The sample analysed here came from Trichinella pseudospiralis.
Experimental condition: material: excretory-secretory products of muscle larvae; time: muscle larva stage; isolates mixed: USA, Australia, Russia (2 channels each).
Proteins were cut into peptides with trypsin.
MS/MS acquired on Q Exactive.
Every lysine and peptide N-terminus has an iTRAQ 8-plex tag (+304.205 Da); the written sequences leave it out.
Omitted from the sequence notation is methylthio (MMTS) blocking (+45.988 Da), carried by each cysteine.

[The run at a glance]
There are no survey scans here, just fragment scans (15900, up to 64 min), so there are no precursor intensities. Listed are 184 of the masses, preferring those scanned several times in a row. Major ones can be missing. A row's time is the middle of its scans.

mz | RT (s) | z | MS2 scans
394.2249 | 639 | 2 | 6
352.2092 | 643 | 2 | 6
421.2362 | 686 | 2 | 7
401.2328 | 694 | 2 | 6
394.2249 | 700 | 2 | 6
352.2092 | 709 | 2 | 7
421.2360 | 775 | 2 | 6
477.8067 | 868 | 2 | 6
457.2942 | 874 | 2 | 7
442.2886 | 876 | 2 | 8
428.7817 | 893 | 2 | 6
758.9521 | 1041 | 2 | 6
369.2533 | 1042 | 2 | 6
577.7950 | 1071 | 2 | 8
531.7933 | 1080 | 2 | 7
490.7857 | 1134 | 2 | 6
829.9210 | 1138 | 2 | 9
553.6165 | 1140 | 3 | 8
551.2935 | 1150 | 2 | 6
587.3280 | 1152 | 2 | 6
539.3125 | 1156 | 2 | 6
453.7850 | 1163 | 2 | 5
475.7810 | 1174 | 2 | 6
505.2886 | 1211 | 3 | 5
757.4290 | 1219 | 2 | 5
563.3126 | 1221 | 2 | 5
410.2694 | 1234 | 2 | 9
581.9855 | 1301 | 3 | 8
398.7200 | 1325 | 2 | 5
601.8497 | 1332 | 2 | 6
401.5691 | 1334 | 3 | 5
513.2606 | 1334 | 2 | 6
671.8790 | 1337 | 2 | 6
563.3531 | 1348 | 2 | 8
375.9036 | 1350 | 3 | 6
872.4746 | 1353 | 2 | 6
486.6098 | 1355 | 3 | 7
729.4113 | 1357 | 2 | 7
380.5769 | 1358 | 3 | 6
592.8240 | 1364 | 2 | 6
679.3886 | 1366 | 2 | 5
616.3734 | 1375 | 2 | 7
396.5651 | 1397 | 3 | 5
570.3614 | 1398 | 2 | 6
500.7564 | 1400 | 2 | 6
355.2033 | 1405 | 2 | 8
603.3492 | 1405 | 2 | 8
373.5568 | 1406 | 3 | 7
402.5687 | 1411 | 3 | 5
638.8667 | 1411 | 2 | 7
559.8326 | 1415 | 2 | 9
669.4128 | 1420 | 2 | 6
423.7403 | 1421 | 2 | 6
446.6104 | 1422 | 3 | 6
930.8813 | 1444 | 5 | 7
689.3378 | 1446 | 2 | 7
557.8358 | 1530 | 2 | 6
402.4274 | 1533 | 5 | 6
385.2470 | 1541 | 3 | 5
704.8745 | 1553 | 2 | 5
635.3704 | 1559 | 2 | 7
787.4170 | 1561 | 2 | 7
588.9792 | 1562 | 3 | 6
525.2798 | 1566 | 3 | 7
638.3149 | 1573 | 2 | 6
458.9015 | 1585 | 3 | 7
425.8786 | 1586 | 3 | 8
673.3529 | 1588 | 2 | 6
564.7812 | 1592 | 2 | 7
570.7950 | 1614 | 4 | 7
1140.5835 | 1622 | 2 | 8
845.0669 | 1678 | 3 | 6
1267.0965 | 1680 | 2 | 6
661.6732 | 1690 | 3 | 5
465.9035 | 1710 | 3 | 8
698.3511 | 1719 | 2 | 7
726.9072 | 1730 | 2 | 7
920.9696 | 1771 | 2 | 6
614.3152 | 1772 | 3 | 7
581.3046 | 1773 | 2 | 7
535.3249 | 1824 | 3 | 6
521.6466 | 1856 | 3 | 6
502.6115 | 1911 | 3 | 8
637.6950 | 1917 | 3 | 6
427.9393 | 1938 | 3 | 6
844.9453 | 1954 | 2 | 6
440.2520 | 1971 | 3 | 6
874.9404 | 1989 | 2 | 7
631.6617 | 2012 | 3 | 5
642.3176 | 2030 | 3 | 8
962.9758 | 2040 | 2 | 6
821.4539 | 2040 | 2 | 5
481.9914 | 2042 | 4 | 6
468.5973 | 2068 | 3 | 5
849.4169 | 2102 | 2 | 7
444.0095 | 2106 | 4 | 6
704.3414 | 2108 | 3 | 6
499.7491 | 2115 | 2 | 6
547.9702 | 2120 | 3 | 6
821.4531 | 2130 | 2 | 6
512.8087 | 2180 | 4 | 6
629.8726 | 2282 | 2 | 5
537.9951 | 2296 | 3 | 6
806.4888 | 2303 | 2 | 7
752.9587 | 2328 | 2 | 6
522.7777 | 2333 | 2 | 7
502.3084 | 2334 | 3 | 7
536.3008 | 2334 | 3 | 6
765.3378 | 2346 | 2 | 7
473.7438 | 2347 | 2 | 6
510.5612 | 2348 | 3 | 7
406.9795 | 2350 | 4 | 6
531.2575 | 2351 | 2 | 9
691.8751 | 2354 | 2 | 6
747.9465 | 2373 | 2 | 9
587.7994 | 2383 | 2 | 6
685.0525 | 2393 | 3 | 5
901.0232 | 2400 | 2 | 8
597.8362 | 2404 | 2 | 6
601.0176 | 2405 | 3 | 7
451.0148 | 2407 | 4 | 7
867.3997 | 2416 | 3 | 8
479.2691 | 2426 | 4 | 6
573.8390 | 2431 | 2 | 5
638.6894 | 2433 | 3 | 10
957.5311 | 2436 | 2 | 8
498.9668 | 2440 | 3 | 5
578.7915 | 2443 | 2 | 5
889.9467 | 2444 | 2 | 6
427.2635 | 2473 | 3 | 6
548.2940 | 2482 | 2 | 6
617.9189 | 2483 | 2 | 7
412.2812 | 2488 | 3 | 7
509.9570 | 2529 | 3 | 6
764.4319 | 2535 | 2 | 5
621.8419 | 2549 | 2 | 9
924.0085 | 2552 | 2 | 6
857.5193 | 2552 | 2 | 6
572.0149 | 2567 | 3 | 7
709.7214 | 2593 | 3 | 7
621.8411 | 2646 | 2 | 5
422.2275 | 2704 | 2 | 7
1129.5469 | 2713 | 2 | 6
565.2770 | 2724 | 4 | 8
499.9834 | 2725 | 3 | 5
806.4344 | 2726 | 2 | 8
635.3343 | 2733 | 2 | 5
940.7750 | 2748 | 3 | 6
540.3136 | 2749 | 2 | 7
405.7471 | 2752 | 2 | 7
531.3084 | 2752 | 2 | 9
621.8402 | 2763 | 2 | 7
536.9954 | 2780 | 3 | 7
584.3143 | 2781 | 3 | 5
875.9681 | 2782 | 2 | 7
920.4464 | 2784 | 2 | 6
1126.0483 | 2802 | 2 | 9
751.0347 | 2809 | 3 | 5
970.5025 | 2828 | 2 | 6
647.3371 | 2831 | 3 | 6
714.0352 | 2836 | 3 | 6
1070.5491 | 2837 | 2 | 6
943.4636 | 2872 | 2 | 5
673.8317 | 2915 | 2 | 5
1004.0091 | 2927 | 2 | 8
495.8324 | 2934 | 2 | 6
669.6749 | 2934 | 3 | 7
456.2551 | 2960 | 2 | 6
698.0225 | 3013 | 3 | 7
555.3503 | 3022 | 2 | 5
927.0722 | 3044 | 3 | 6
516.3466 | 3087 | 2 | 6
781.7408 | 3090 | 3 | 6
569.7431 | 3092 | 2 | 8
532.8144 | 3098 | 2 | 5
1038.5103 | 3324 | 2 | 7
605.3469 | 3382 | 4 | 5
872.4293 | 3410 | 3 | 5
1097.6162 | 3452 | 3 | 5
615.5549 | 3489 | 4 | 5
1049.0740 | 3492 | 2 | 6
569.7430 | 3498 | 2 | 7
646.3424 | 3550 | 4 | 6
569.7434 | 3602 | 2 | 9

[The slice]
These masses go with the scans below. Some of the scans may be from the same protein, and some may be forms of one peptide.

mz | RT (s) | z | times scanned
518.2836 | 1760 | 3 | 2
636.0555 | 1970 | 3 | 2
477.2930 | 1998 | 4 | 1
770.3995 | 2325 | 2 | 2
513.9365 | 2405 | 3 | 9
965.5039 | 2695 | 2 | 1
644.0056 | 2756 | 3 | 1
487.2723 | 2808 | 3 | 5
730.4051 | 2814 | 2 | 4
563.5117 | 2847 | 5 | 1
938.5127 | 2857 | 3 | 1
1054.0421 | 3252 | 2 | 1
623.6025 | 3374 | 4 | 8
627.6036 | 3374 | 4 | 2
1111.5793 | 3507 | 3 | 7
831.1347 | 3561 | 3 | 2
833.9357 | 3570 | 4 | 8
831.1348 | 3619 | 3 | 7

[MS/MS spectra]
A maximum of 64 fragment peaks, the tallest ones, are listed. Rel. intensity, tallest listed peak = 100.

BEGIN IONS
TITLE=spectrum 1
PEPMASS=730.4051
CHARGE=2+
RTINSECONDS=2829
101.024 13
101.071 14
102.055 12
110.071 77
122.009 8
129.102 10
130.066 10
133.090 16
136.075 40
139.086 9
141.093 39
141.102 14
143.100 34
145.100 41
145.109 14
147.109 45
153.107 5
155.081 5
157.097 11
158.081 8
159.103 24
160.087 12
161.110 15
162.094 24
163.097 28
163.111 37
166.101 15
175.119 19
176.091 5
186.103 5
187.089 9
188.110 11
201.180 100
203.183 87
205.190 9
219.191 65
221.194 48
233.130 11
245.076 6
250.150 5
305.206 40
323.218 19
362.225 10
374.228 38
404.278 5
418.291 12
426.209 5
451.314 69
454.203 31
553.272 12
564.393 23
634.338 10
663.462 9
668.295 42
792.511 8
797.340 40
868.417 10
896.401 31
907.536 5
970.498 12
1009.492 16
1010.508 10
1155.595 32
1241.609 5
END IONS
Identified fragments: 451.314 [y1], 564.393 [y2], 663.462 [y3], 792.511 [y4], 907.536 [y5], 454.203 [b1], 553.272 [b2], 668.295 [b3], 797.340 [b4], 896.401 [b5], 1009.492 [b6], 426.209 [a1], 868.417 [a5], 102.055 [imm. E]
Putative IDs:
1. CVDEVLK, probability 0.99
From: Stress response protein nst1 (T4B_2257, A0A0V1J092)

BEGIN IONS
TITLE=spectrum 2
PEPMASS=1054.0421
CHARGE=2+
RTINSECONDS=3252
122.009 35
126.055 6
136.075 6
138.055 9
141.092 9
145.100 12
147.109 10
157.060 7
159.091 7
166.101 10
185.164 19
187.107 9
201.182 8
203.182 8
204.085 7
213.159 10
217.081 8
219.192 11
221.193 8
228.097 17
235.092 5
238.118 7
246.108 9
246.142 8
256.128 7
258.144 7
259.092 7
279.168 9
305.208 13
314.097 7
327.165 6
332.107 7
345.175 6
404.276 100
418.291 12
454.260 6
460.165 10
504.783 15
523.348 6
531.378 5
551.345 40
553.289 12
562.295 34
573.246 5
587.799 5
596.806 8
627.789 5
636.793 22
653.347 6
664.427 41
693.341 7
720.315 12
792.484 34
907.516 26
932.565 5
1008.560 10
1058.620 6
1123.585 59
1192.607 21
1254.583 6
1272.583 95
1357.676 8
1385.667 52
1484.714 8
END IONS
Identified fragments: 279.168 [y2], 404.276 [b1], 551.345 [b2], 664.427 [b3], 792.484 [b4], 907.516 [b5], 1008.560 [b6], 1123.585 [b7], 1272.583 [b8], 1385.667 [b9], 1484.714 [b10], 1254.583 [b8-H2O], 523.348 [a2], 1357.676 [a9], 185.164 [int(LV-CO)], 187.107 [int(VS)], 213.159 [int(LV)], 217.081 [int(DT)], 228.097 [int(SSA-H2O)], 246.108 [int(SSA)], 258.144 [int(SAV)], 314.097 [int(DTD-H2O)], 332.107 [int(DTD)], 345.175 [int(VSSA)], 460.165 [int(QDTD)], 305.208 [cleaved tag]
Putative IDs:
1. VFLQDTDCLVSSAVLF, probability 0.99
From: Uncharacterized protein (T4D_9123, A0A0V1G001)

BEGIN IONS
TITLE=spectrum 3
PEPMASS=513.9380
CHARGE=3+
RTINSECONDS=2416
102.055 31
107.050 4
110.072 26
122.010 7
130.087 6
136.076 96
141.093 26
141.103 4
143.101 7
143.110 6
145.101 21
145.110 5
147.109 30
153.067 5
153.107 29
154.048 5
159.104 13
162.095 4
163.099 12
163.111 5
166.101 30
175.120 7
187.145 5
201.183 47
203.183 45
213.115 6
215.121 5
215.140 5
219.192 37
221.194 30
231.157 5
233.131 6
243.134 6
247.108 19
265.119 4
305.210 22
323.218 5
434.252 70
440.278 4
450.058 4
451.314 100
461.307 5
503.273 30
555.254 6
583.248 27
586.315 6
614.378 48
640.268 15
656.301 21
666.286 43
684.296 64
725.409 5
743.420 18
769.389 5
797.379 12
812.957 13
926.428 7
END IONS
Identified fragments: 451.314 [y1], 614.378 [y2], 743.420 [y3], 434.252 [b1], 583.248 [b2], 684.296 [b3], 797.379 [b4], 926.428 [b5], 725.409 [y3-H2O], 666.286 [b3-H2O], 555.254 [a2], 656.301 [a3], 769.389 [a4], 187.145 [int(TI-CO)], 215.140 [int(TI)], 243.134 [int(IE)], 102.055 [imm. E], 136.076 [imm. Y], 305.210 [cleaved tag]
Putative IDs:
1. ECTIEYK, probability 0.99
From: Uncharacterized protein (T4D_9123, A0A0V1G001)

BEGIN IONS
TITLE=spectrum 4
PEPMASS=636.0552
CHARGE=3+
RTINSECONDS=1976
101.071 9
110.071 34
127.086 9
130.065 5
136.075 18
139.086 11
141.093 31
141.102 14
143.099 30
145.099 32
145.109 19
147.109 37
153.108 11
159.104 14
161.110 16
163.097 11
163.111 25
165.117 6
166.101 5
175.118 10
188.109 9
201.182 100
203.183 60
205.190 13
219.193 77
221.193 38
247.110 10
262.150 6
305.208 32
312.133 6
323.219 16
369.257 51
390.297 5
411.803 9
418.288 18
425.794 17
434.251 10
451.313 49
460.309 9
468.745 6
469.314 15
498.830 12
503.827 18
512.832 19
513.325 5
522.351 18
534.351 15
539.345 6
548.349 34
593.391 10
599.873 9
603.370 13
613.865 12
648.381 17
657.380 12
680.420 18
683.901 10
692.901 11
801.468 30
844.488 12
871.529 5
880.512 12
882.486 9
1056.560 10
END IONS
Identified fragments: 451.313 [y1], 522.351 [y2], 593.391 [y3], 680.420 [y4], 882.486 [y6], 1056.560 [y8], 369.257 [b1²⁺], 425.794 [b2²⁺], 469.314 [b3²⁺], 512.832 [b4²⁺], 548.349 [b5²⁺], 613.865 [b6²⁺], 657.380 [b7²⁺], 692.901 [b8²⁺], 460.309 [b3-H2O²⁺], 503.827 [b4-H2O²⁺], 539.345 [b5-H2O²⁺], 648.381 [b7-H2O²⁺], 683.901 [b8-H2O²⁺], 305.208 [cleaved tag]
Putative IDs:
1. KLSSAMSAAK, probability 0.99
From: Malate dehydrogenase, cytoplasmic (MDH1, A0A0V0Y2S0)

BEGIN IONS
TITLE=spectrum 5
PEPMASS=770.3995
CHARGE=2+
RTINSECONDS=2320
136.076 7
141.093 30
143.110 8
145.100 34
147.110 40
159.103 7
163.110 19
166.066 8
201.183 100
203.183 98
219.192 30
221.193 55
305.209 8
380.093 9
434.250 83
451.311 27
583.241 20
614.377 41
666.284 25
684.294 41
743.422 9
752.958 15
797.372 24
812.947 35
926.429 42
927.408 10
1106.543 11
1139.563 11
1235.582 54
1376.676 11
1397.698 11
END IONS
The same neutral mass as scan 3, at another charge, but 2 min earlier. The peaks in common include that scan's b1, b2, b3, b4, b5, y1, y2 and y3.
Identified fragments: 451.311 [y1], 614.377 [y2], 743.422 [y3], 1106.543 [y6], 434.250 [b1], 583.241 [b2], 684.294 [b3], 797.372 [b4], 926.429 [b5], 666.284 [b3-H2O], 136.076 [imm. Y], 305.209 [cleaved tag]
Putative IDs:
1. ECTIEYK, probability 0.99
From: Uncharacterized protein (T4D_9123, A0A0V1G001)

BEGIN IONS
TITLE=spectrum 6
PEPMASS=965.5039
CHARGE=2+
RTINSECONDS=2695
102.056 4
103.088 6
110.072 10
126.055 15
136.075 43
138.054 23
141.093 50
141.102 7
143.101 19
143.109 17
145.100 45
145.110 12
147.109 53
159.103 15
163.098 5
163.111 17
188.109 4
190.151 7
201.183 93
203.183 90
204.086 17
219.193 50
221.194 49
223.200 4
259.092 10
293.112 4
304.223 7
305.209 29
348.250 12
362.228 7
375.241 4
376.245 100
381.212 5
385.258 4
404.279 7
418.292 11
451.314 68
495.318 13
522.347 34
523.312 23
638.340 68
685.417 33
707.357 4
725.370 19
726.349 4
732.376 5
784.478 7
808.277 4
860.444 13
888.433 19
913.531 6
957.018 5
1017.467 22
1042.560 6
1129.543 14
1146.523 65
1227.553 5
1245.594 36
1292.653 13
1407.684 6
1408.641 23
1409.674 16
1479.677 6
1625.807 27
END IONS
Identified fragments: 451.314 [y1], 522.347 [y2], 685.417 [y3], 784.478 [y4], 913.531 [y5], 1042.560 [y6], 1292.653 [y8], 1407.684 [y9], 376.245 [b1], 523.312 [b2], 638.340 [b3], 725.370 [b4], 888.433 [b5], 1017.467 [b6], 1146.523 [b7], 1245.594 [b8], 1408.641 [b9], 1479.677 [b10], 707.357 [b4-H2O], 1227.553 [b8-H2O], 348.250 [a1], 495.318 [a2], 259.092 [int(EE)], 293.112 [int(YE)], 102.056 [imm. E], 136.075 [imm. Y], 305.209 [cleaved tag]
Putative IDs:
1. AFDSYEEVYAK, probability 0.99
From: Uncharacterized protein (T4D_9123, A0A0V1G001)

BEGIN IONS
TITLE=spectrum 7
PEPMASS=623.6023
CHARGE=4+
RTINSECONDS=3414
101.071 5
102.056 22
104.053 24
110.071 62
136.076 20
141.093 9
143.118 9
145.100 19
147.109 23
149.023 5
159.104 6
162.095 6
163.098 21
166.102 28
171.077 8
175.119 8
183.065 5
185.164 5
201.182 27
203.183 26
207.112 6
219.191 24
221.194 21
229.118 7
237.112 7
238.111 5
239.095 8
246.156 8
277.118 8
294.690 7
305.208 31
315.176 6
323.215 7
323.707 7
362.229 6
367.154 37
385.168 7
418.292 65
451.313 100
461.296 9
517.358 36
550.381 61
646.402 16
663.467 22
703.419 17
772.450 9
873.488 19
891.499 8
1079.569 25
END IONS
Identified fragments: 451.313 [y1], 550.381 [y2], 663.467 [y3], 418.292 [b1], 517.358 [b2], 646.402 [b3], 703.419 [b4], 891.499 [b6], 1079.569 [b8], 772.450 [b5-H2O], 873.488 [b6-H2O], 229.118 [int(VE)], 104.053 [imm. M], 305.208 [cleaved tag]
Putative IDs:
1. IVEGSTMGISSSFEVLVK, probability 0.99
From: Uncharacterized protein (T4D_9123, A0A0V1G001)

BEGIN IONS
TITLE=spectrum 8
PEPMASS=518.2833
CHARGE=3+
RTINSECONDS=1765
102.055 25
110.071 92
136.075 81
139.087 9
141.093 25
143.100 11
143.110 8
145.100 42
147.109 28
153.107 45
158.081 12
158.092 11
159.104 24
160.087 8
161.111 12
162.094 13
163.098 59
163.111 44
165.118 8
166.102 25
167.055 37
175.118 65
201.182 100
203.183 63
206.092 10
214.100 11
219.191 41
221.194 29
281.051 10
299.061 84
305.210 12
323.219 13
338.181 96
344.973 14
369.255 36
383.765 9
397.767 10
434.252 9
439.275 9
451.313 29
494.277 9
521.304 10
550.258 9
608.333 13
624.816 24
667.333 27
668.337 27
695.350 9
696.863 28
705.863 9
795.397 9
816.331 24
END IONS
Identified fragments: 175.118 [y1], 338.181 [y2], 667.333 [y5], 816.331 [y6], 369.255 [b1²⁺], 494.277 [b3²⁺], 608.333 [b5²⁺], 158.092 [y1-NH3], 102.055 [imm. E], 136.075 [imm. Y], 305.210 [cleaved tag]
Putative IDs:
1. KCTVEYR, probability 0.75
From: Uncharacterized protein (T4D_9123, A0A0V1G001), if the peptide is right

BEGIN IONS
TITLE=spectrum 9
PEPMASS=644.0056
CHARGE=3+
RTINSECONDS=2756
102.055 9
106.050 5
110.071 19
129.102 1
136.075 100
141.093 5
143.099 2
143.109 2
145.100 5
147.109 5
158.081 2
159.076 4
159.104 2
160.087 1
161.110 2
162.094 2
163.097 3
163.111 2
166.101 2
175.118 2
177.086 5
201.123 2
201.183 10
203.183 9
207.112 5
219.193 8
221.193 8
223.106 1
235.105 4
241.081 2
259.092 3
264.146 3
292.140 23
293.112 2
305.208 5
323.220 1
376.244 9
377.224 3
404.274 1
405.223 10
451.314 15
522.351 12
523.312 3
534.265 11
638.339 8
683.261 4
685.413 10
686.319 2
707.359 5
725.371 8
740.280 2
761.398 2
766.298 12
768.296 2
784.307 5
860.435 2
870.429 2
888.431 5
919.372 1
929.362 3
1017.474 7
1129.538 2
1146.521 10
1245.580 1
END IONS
Same neutral mass as scan 6, at another charge. The peaks in common include that scan's b4, b5, b6, b7, b8, y1, y2 and y3.
Identified fragments: 451.314 [y1], 522.351 [y2], 685.413 [y3], 376.244 [b1], 523.312 [b2], 638.339 [b3], 725.371 [b4], 888.431 [b5], 1017.474 [b6], 1146.521 [b7], 1245.580 [b8], 707.359 [b4-H2O], 870.429 [b5-H2O], 860.435 [a5], 207.112 [int(YA-CO)], 235.105 [int(YA)], 241.081 [int(EE-H2O)], 259.092 [int(EE)], 293.112 [int(YE)], 102.055 [imm. E], 136.075 [imm. Y], 305.208 [cleaved tag]
Putative IDs:
1. AFDSYEEVYAK, probability 0.99
From: Uncharacterized protein (T4D_9123, A0A0V1G001)

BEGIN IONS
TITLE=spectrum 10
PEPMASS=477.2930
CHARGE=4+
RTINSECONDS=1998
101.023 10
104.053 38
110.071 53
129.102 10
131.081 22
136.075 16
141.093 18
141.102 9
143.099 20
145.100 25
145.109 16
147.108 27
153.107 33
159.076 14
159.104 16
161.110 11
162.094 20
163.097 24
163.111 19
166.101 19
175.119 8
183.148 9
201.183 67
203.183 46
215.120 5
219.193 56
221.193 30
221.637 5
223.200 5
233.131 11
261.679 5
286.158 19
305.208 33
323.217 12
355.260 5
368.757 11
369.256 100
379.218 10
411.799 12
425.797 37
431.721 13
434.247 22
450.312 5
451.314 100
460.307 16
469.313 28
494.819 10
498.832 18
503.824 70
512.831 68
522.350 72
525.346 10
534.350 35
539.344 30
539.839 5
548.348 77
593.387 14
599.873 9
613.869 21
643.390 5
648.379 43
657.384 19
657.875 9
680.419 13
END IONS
The same neutral mass as scan 4, at another charge and at about the same time. Shared peaks include scan 4's b4²⁺, b5²⁺, b6²⁺, b7²⁺, y1, y2, y3 and y4.
Identified fragments: 451.314 [y1], 522.350 [y2], 261.679 [y2²⁺], 593.387 [y3], 680.419 [y4], 369.256 [b1²⁺], 425.797 [b2²⁺], 469.313 [b3²⁺], 512.831 [b4²⁺], 548.348 [b5²⁺], 613.869 [b6²⁺], 657.384 [b7²⁺], 460.307 [b3-H2O²⁺], 503.824 [b4-H2O²⁺], 539.344 [b5-H2O²⁺], 539.839 [b5-NH3²⁺], 648.379 [b7-H2O²⁺], 131.081 [int(SA-CO)], 159.076 [int(SA)], 104.053 [imm. M], 305.208 [cleaved tag]
Putative IDs:
1. KLSSAMSAAK, probability 0.99
From: Malate dehydrogenase, cytoplasmic (MDH1, A0A0V0Y2S0)

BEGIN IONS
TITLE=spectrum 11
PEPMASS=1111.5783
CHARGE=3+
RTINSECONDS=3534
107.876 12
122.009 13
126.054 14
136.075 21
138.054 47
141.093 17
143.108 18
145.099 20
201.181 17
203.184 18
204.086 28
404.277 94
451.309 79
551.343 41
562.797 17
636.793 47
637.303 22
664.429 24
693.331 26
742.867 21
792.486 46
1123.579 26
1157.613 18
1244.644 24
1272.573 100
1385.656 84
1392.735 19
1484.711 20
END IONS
Compared with scan 2, the neutral mass is about 1225.64 Da heavier. Recurring here: that scan's b1, b2, b3, b4, b7, b8, b9 and b10.
Identified fragments: 451.309 [y1], 1157.613 [y7], 1244.644 [y8], 404.277 [b1], 551.343 [b2], 664.429 [b3], 792.486 [b4], 1123.579 [b7], 1272.573 [b8], 1385.656 [b9], 1484.711 [b10], 136.075 [imm. Y]
Putative IDs:
1. VFLQDTDCLVSSAVLFSYSDVLEK, probability 0.90
From: Uncharacterized protein (T4D_9123, A0A0V1G001)

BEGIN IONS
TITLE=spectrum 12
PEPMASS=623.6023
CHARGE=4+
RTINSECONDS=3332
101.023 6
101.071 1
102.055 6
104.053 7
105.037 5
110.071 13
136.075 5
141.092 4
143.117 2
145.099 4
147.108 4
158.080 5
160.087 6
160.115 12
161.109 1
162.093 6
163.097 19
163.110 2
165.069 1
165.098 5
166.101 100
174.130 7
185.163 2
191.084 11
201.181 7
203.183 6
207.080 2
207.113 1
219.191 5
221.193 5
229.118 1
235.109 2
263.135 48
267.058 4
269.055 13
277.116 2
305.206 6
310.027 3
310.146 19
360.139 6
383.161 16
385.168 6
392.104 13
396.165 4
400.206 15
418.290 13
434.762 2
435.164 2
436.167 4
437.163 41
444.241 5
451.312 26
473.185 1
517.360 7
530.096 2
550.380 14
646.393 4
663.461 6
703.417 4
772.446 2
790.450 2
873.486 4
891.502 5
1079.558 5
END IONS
Same precursor as scan 7. The peaks in common include that scan's b2, b3, b4, b6, b8, y1, y2 and y3.
Identified fragments: 451.312 [y1], 550.380 [y2], 663.461 [y3], 418.290 [b1], 517.360 [b2], 646.393 [b3], 703.417 [b4], 790.450 [b5], 891.502 [b6], 1079.558 [b8], 772.446 [b5-H2O], 873.486 [b6-H2O], 102.055 [imm. E], 104.053 [imm. M], 305.206 [cleaved tag]
Putative IDs:
1. IVEGSTMGISSSFEVLVK, probability 0.99
From: Uncharacterized protein (T4D_9123, A0A0V1G001)

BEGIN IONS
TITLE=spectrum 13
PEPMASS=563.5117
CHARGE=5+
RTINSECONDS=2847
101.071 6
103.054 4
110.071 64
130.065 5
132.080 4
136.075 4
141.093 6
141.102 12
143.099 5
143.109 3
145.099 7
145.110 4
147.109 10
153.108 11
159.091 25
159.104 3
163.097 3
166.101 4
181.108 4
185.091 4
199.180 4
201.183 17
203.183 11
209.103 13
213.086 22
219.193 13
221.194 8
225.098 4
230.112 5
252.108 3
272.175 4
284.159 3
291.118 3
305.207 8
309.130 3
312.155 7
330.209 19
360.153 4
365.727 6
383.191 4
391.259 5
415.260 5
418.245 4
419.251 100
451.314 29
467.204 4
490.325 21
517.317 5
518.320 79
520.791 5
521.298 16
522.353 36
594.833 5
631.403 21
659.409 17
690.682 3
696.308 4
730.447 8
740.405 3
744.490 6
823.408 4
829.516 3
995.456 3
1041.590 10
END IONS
Identified fragments: 451.314 [y1], 522.353 [y2], 659.409 [y3], 330.209 [y3²⁺], 730.447 [y4], 365.727 [y4²⁺], 829.516 [y5], 415.260 [y5²⁺], 1041.590 [y7], 521.298 [y7²⁺], 594.833 [y8²⁺], 690.682 [y16³⁺], 419.251 [b1], 518.320 [b2], 631.403 [b3], 744.490 [b4], 740.405 [b11-H2O²⁺], 391.259 [a1], 490.325 [a2], 181.108 [int(AH-CO)], 185.091 [int(PD-CO)], 209.103 [int(AH)], 213.086 [int(PD)], 225.098 [int(HS)], 230.112 [int(TQ)], 252.108 [int(NH)], 309.130 [int(GNH)], 312.155 [int(PDV)], 360.153 [int(FPD)], 383.191 [int(PDVA)], 101.071 [imm. Q], 110.071 [imm. H], 159.091 [imm. W]
Putative IDs:
1. NVIIWGNHSATQFPDVAHAK, probability 0.99
From: Malate dehydrogenase, cytoplasmic (MDH1, A0A0V0Y2S0)

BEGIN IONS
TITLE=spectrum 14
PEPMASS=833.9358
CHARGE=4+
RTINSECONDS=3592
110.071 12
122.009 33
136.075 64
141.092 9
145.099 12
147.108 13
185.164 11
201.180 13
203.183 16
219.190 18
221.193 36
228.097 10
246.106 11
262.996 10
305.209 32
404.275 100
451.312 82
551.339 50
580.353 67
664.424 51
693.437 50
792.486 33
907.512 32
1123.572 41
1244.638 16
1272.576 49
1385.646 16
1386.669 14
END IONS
Same neutral mass as scan 11, at another charge. Shared peaks include scan 11's b2, b3, b4, b7, b8, b9, y1 and y8.
Identified fragments: 451.312 [y1], 580.353 [y2], 693.437 [y3], 1244.638 [y8], 404.275 [b1], 551.339 [b2], 664.424 [b3], 792.486 [b4], 907.512 [b5], 1123.572 [b7], 1272.576 [b8], 1385.646 [b9], 228.097 [int(SSA-H2O)], 246.106 [int(SSA)], 136.075 [imm. Y], 305.209 [cleaved tag]
Putative IDs:
1. VFLQDTDCLVSSAVLFSYSDVLEK, probability 0.90
From: Uncharacterized protein (T4D_9123, A0A0V1G001)

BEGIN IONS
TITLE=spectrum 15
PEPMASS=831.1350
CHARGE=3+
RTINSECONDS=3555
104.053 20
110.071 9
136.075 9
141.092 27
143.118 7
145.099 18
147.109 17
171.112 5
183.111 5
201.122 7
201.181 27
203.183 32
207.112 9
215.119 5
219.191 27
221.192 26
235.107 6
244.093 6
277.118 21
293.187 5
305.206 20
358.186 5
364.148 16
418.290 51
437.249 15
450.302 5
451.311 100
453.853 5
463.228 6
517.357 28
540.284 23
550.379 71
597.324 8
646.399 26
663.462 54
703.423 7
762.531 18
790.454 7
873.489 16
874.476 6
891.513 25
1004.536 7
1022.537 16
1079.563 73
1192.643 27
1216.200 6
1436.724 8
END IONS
Same neutral mass as scan 7, at another charge, but 2 min later. Shared peaks include scan 7's b2, b3, b4, b6, b8, y1, y2 and y3.
Identified fragments: 451.311 [y1], 550.379 [y2], 663.462 [y3], 762.531 [y4], 418.290 [b1], 517.357 [b2], 646.399 [b3], 703.423 [b4], 790.454 [b5], 891.513 [b6], 1022.537 [b7], 1079.563 [b8], 1192.643 [b9], 873.489 [b6-H2O], 1004.536 [b7-H2O], 143.118 [int(GI-CO)], 171.112 [int(GI)], 183.111 [int(IS-H2O)], 201.122 [int(IS)], 364.148 [int(SFE)], 104.053 [imm. M], 305.206 [cleaved tag]
Putative IDs:
1. IVEGSTMGISSSFEVLVK, probability 0.99
From: Uncharacterized protein (T4D_9123, A0A0V1G001)

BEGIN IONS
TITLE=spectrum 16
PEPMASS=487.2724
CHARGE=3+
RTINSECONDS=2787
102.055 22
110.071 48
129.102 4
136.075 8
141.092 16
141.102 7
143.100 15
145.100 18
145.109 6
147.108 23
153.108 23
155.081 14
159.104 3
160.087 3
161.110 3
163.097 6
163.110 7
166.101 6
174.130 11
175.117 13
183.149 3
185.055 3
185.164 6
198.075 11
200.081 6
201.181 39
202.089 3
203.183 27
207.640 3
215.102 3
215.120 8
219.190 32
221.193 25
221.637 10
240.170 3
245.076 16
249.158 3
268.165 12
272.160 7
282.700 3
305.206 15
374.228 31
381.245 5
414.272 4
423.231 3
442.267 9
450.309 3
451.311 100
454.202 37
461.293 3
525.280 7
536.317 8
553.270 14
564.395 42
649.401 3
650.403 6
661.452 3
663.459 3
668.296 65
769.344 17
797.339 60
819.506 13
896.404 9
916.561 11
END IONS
The same neutral mass as scan 1, in a different charge state. Recurring here: scan 1's b1, b2, b3, b4, b5, y1, y2 and y3.
Identified fragments: 451.311 [y1], 564.395 [y2], 282.700 [y2²⁺], 663.459 [y3], 454.202 [b1], 553.270 [b2], 668.296 [b3], 797.339 [b4], 896.404 [b5], 525.280 [a2], 769.344 [a4], 102.055 [imm. E], 305.206 [cleaved tag]
Putative IDs:
1. CVDEVLK, probability 0.99
From: Stress response protein nst1 (T4B_2257, A0A0V1J092)

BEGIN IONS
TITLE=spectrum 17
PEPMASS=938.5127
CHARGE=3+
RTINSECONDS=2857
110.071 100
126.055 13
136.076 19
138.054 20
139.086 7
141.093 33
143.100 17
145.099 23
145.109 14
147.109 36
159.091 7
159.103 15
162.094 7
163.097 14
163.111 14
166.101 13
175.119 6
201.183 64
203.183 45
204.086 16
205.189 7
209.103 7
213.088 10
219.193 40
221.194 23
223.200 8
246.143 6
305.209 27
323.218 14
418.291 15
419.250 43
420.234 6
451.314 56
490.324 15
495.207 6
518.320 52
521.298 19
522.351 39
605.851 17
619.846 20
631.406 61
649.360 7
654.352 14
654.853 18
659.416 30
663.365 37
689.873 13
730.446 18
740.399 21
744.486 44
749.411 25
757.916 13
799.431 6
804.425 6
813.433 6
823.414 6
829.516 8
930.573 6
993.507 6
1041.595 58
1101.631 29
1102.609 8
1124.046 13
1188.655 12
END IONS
Same neutral mass as scan 13, at another charge and at about the same time. Recurring here: that scan's b4, y1, y2, y3, y4, y5, y7 and y7²⁺.
Identified fragments: 451.314 [y1], 522.351 [y2], 659.416 [y3], 730.446 [y4], 829.516 [y5], 1041.595 [y7], 521.298 [y7²⁺], 1188.655 [y8], 419.250 [b1], 518.320 [b2], 631.406 [b3], 744.486 [b4], 930.573 [b5], 1101.631 [b7], 619.846 [b8²⁺], 663.365 [b9²⁺], 749.411 [b11²⁺], 813.433 [b12²⁺], 654.352 [b9-H2O²⁺], 654.853 [b9-NH3²⁺], 689.873 [b10-H2O²⁺], 740.399 [b11-H2O²⁺], 804.425 [b12-H2O²⁺], 490.324 [a2], 209.103 [int(AH)], 213.088 [int(PD)], 495.207 [int(WGNH)], 110.071 [imm. H], 159.091 [imm. W], 305.209 [cleaved tag]
Putative IDs:
1. NVIIWGNHSATQFPDVAHAK, probability 0.99
From: Malate dehydrogenase, cytoplasmic (MDH1, A0A0V0Y2S0)

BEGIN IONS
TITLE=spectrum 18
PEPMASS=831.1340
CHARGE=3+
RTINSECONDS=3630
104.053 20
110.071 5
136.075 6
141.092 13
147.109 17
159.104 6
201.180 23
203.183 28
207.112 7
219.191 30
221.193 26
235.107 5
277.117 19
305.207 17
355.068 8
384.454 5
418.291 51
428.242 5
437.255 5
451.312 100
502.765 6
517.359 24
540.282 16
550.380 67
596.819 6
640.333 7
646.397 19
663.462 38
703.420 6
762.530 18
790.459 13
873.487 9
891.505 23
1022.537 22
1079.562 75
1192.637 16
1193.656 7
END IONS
Same neutral mass as scan 7, in a different charge state, but 4 min later. Shared peaks include that scan's b2, b3, b4, b6, b8, y1, y2 and y3.
Identified fragments: 451.312 [y1], 550.380 [y2], 663.462 [y3], 762.530 [y4], 418.291 [b1], 517.359 [b2], 646.397 [b3], 703.420 [b4], 790.459 [b5], 891.505 [b6], 1022.537 [b7], 1079.562 [b8], 1192.637 [b9], 873.487 [b6-H2O], 207.112 [int(SF-CO)], 235.107 [int(SF)], 277.117 [int(FE)], 104.053 [imm. M], 305.207 [cleaved tag]
Putative IDs:
1. IVEGSTMGISSSFEVLVK, probability 0.99
From: Uncharacterized protein (T4D_9123, A0A0V1G001)

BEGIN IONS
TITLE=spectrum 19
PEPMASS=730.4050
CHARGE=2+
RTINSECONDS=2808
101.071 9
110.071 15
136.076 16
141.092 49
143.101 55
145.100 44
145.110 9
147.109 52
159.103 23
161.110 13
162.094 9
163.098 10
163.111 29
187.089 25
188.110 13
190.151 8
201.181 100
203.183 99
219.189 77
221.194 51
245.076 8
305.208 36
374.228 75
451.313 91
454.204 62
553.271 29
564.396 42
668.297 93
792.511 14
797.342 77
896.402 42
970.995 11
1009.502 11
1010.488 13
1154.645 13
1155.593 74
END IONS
The same neutral mass as scan 16, at another charge and at about the same time. Shared peaks include that scan's b1, b2, b3, b4, b5, y1 and y2.
Identified fragments: 451.313 [y1], 564.396 [y2], 792.511 [y4], 454.204 [b1], 553.271 [b2], 668.297 [b3], 797.342 [b4], 896.402 [b5], 305.208 [cleaved tag]
Putative IDs:
1. CVDEVLK, probability 0.99
From: Stress response protein nst1 (T4B_2257, A0A0V1J092)

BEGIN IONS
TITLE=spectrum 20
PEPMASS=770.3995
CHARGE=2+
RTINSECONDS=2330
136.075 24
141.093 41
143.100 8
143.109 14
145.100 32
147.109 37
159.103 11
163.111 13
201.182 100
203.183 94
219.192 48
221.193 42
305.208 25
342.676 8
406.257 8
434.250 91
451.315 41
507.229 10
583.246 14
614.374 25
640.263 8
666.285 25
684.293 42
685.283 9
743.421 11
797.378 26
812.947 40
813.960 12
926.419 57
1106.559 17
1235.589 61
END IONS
Same precursor as scan 5 and at about the same time. Recurring here: that scan's b2, b3, b4, b5, y1, y2, y3 and y6.
Identified fragments: 451.315 [y1], 614.374 [y2], 743.421 [y3], 1106.559 [y6], 434.250 [b1], 583.246 [b2], 684.293 [b3], 797.378 [b4], 926.419 [b5], 666.285 [b3-H2O], 406.257 [a1], 136.075 [imm. Y], 305.208 [cleaved tag]
Putative IDs:
1. ECTIEYK, probability 0.99
From: Uncharacterized protein (T4D_9123, A0A0V1G001)

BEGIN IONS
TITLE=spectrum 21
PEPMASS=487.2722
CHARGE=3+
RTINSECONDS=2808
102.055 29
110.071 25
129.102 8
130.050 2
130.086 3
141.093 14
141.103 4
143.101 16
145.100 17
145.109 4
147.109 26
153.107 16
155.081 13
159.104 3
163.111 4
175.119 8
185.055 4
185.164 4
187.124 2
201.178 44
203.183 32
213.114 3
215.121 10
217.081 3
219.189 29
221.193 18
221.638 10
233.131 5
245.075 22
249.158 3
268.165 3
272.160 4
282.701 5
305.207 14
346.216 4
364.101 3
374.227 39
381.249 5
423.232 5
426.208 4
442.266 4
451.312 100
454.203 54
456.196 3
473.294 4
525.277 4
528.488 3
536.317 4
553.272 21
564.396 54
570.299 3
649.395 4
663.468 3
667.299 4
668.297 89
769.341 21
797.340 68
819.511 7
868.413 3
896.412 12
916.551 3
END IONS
The same precursor as scan 16 and at about the same time. The peaks in common include scan 16's b2, b3, b4, b5, y1, y2, y2²⁺ and y3.
Identified fragments: 451.312 [y1], 564.396 [y2], 282.701 [y2²⁺], 663.468 [y3], 454.203 [b1], 553.272 [b2], 668.297 [b3], 797.340 [b4], 896.412 [b5], 426.208 [a1], 525.277 [a2], 769.341 [a4], 868.413 [a5], 217.081 [int(DE-CO)], 245.075 [int(DE)], 102.055 [imm. E], 305.207 [cleaved tag]
Putative IDs:
1. CVDEVLK, probability 0.99
From: Stress response protein nst1 (T4B_2257, A0A0V1J092)

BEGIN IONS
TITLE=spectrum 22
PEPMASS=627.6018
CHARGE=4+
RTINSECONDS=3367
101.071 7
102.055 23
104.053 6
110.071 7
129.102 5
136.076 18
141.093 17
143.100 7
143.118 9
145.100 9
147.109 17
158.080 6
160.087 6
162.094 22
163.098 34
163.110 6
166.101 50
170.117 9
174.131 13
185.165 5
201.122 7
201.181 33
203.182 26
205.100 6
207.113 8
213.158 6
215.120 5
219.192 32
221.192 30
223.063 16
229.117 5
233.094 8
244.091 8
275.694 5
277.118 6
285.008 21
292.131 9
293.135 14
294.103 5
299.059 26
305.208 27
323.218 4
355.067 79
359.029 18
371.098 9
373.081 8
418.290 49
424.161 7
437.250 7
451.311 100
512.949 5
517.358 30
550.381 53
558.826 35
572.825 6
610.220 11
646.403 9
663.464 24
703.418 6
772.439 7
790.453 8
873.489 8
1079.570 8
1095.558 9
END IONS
Relative to scan 15, this peptide measures about 15.99 Da heavier. The peaks in common include scan 15's b1, b2, b3, b4, b5, y1, y2 and y3. Moved by the same mass: that scan's b8 to 1095.558.
Identified fragments: 451.311 [y1], 550.381 [y2], 275.694 [y2²⁺], 663.464 [y3], 418.290 [b1], 517.358 [b2], 646.403 [b3], 703.418 [b4], 790.453 [b5], 1095.558 [b8], 772.439 [b5-H2O], 873.489 [b6-H2O], 102.055 [imm. E], 104.053 [imm. M], 305.208 [cleaved tag]
Putative IDs:
1. IVEGSTM[Oxidation]GISSSFEVLVK, probability 0.99
From: Uncharacterized protein (T4D_9123, A0A0V1G001)

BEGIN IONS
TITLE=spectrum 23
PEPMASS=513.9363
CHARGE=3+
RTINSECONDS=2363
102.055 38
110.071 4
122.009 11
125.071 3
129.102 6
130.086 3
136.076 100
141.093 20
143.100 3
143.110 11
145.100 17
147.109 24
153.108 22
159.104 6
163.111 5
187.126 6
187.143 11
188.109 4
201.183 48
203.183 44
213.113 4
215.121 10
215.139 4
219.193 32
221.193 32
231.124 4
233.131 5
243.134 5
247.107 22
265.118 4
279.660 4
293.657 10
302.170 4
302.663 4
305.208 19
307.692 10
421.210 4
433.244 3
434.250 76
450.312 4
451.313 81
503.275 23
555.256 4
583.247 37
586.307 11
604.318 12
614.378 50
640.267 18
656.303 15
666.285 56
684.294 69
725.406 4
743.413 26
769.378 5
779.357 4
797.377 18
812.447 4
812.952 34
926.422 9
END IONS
The same neutral mass as scan 5, in a different charge state. The peaks in common include that scan's b1, b2, b3, b4, b5, y1, y2 and y3.
Identified fragments: 451.313 [y1], 614.378 [y2], 307.692 [y2²⁺], 743.413 [y3], 434.250 [b1], 583.247 [b2], 684.294 [b3], 797.377 [b4], 926.422 [b5], 725.406 [y3-H2O], 666.285 [b3-H2O], 779.357 [b4-H2O], 555.256 [a2], 656.303 [a3], 769.378 [a4], 187.143 [int(TI-CO)], 215.139 [int(TI)], 243.134 [int(IE)], 102.055 [imm. E], 136.076 [imm. Y], 305.208 [cleaved tag]
Putative IDs:
1. ECTIEYK, probability 0.99
From: Uncharacterized protein (T4D_9123, A0A0V1G001)

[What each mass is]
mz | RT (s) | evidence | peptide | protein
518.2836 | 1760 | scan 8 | KCTVEYR (uncertain) | Uncharacterized protein (A0A0V1G001), if the peptide is right
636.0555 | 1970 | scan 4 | KLSSAMSAAK | MDH1
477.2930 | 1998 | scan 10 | KLSSAMSAAK | MDH1
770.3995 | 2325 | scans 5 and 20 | ECTIEYK | Uncharacterized protein (A0A0V1G001)
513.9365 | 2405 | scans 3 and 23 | ECTIEYK | Uncharacterized protein (A0A0V1G001)
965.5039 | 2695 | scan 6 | AFDSYEEVYAK | Uncharacterized protein (A0A0V1G001)
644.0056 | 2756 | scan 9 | AFDSYEEVYAK | Uncharacterized protein (A0A0V1G001)
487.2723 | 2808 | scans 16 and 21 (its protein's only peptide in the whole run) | CVDEVLK | Stress response protein nst1 (A0A0V1J092) (rests on one peptide)
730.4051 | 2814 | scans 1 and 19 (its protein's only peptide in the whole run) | CVDEVLK | Stress response protein nst1 (A0A0V1J092) (rests on one peptide)
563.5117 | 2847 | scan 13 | NVIIWGNHSATQFPDVAHAK | MDH1
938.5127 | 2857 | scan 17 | NVIIWGNHSATQFPDVAHAK | MDH1
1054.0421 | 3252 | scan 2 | VFLQDTDCLVSSAVLF | Uncharacterized protein (A0A0V1G001)
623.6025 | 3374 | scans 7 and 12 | IVEGSTMGISSSFEVLVK | Uncharacterized protein (A0A0V1G001)
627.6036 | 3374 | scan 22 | IVEGSTM[Oxidation]GISSSFEVLVK | Uncharacterized protein (A0A0V1G001)
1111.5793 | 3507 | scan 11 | VFLQDTDCLVSSAVLFSYSDVLEK | Uncharacterized protein (A0A0V1G001)
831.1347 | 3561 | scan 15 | IVEGSTMGISSSFEVLVK | Uncharacterized protein (A0A0V1G001)
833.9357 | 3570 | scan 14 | VFLQDTDCLVSSAVLFSYSDVLEK | Uncharacterized protein (A0A0V1G001)
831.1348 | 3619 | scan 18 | IVEGSTMGISSSFEVLVK | Uncharacterized protein (A0A0V1G001)

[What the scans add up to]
- Scans 2, 3, 5, 6, 7, 9, 11, 12, 14, 15, 18, 20, 22 and 23: 5 peptides of Uncharacterized protein (T4D_9123, A0A0V1G001). These scans cover residues 349-372, 381-387, 457-474 and 484-494 of its 520 residues. Scan 8 may belong here too.
- Scans 4, 10, 13 and 17: 2 peptides of Malate dehydrogenase, cytoplasmic (MDH1, A0A0V0Y2S0). These scans cover residues 179-198 and 238-247 of its 333 residues.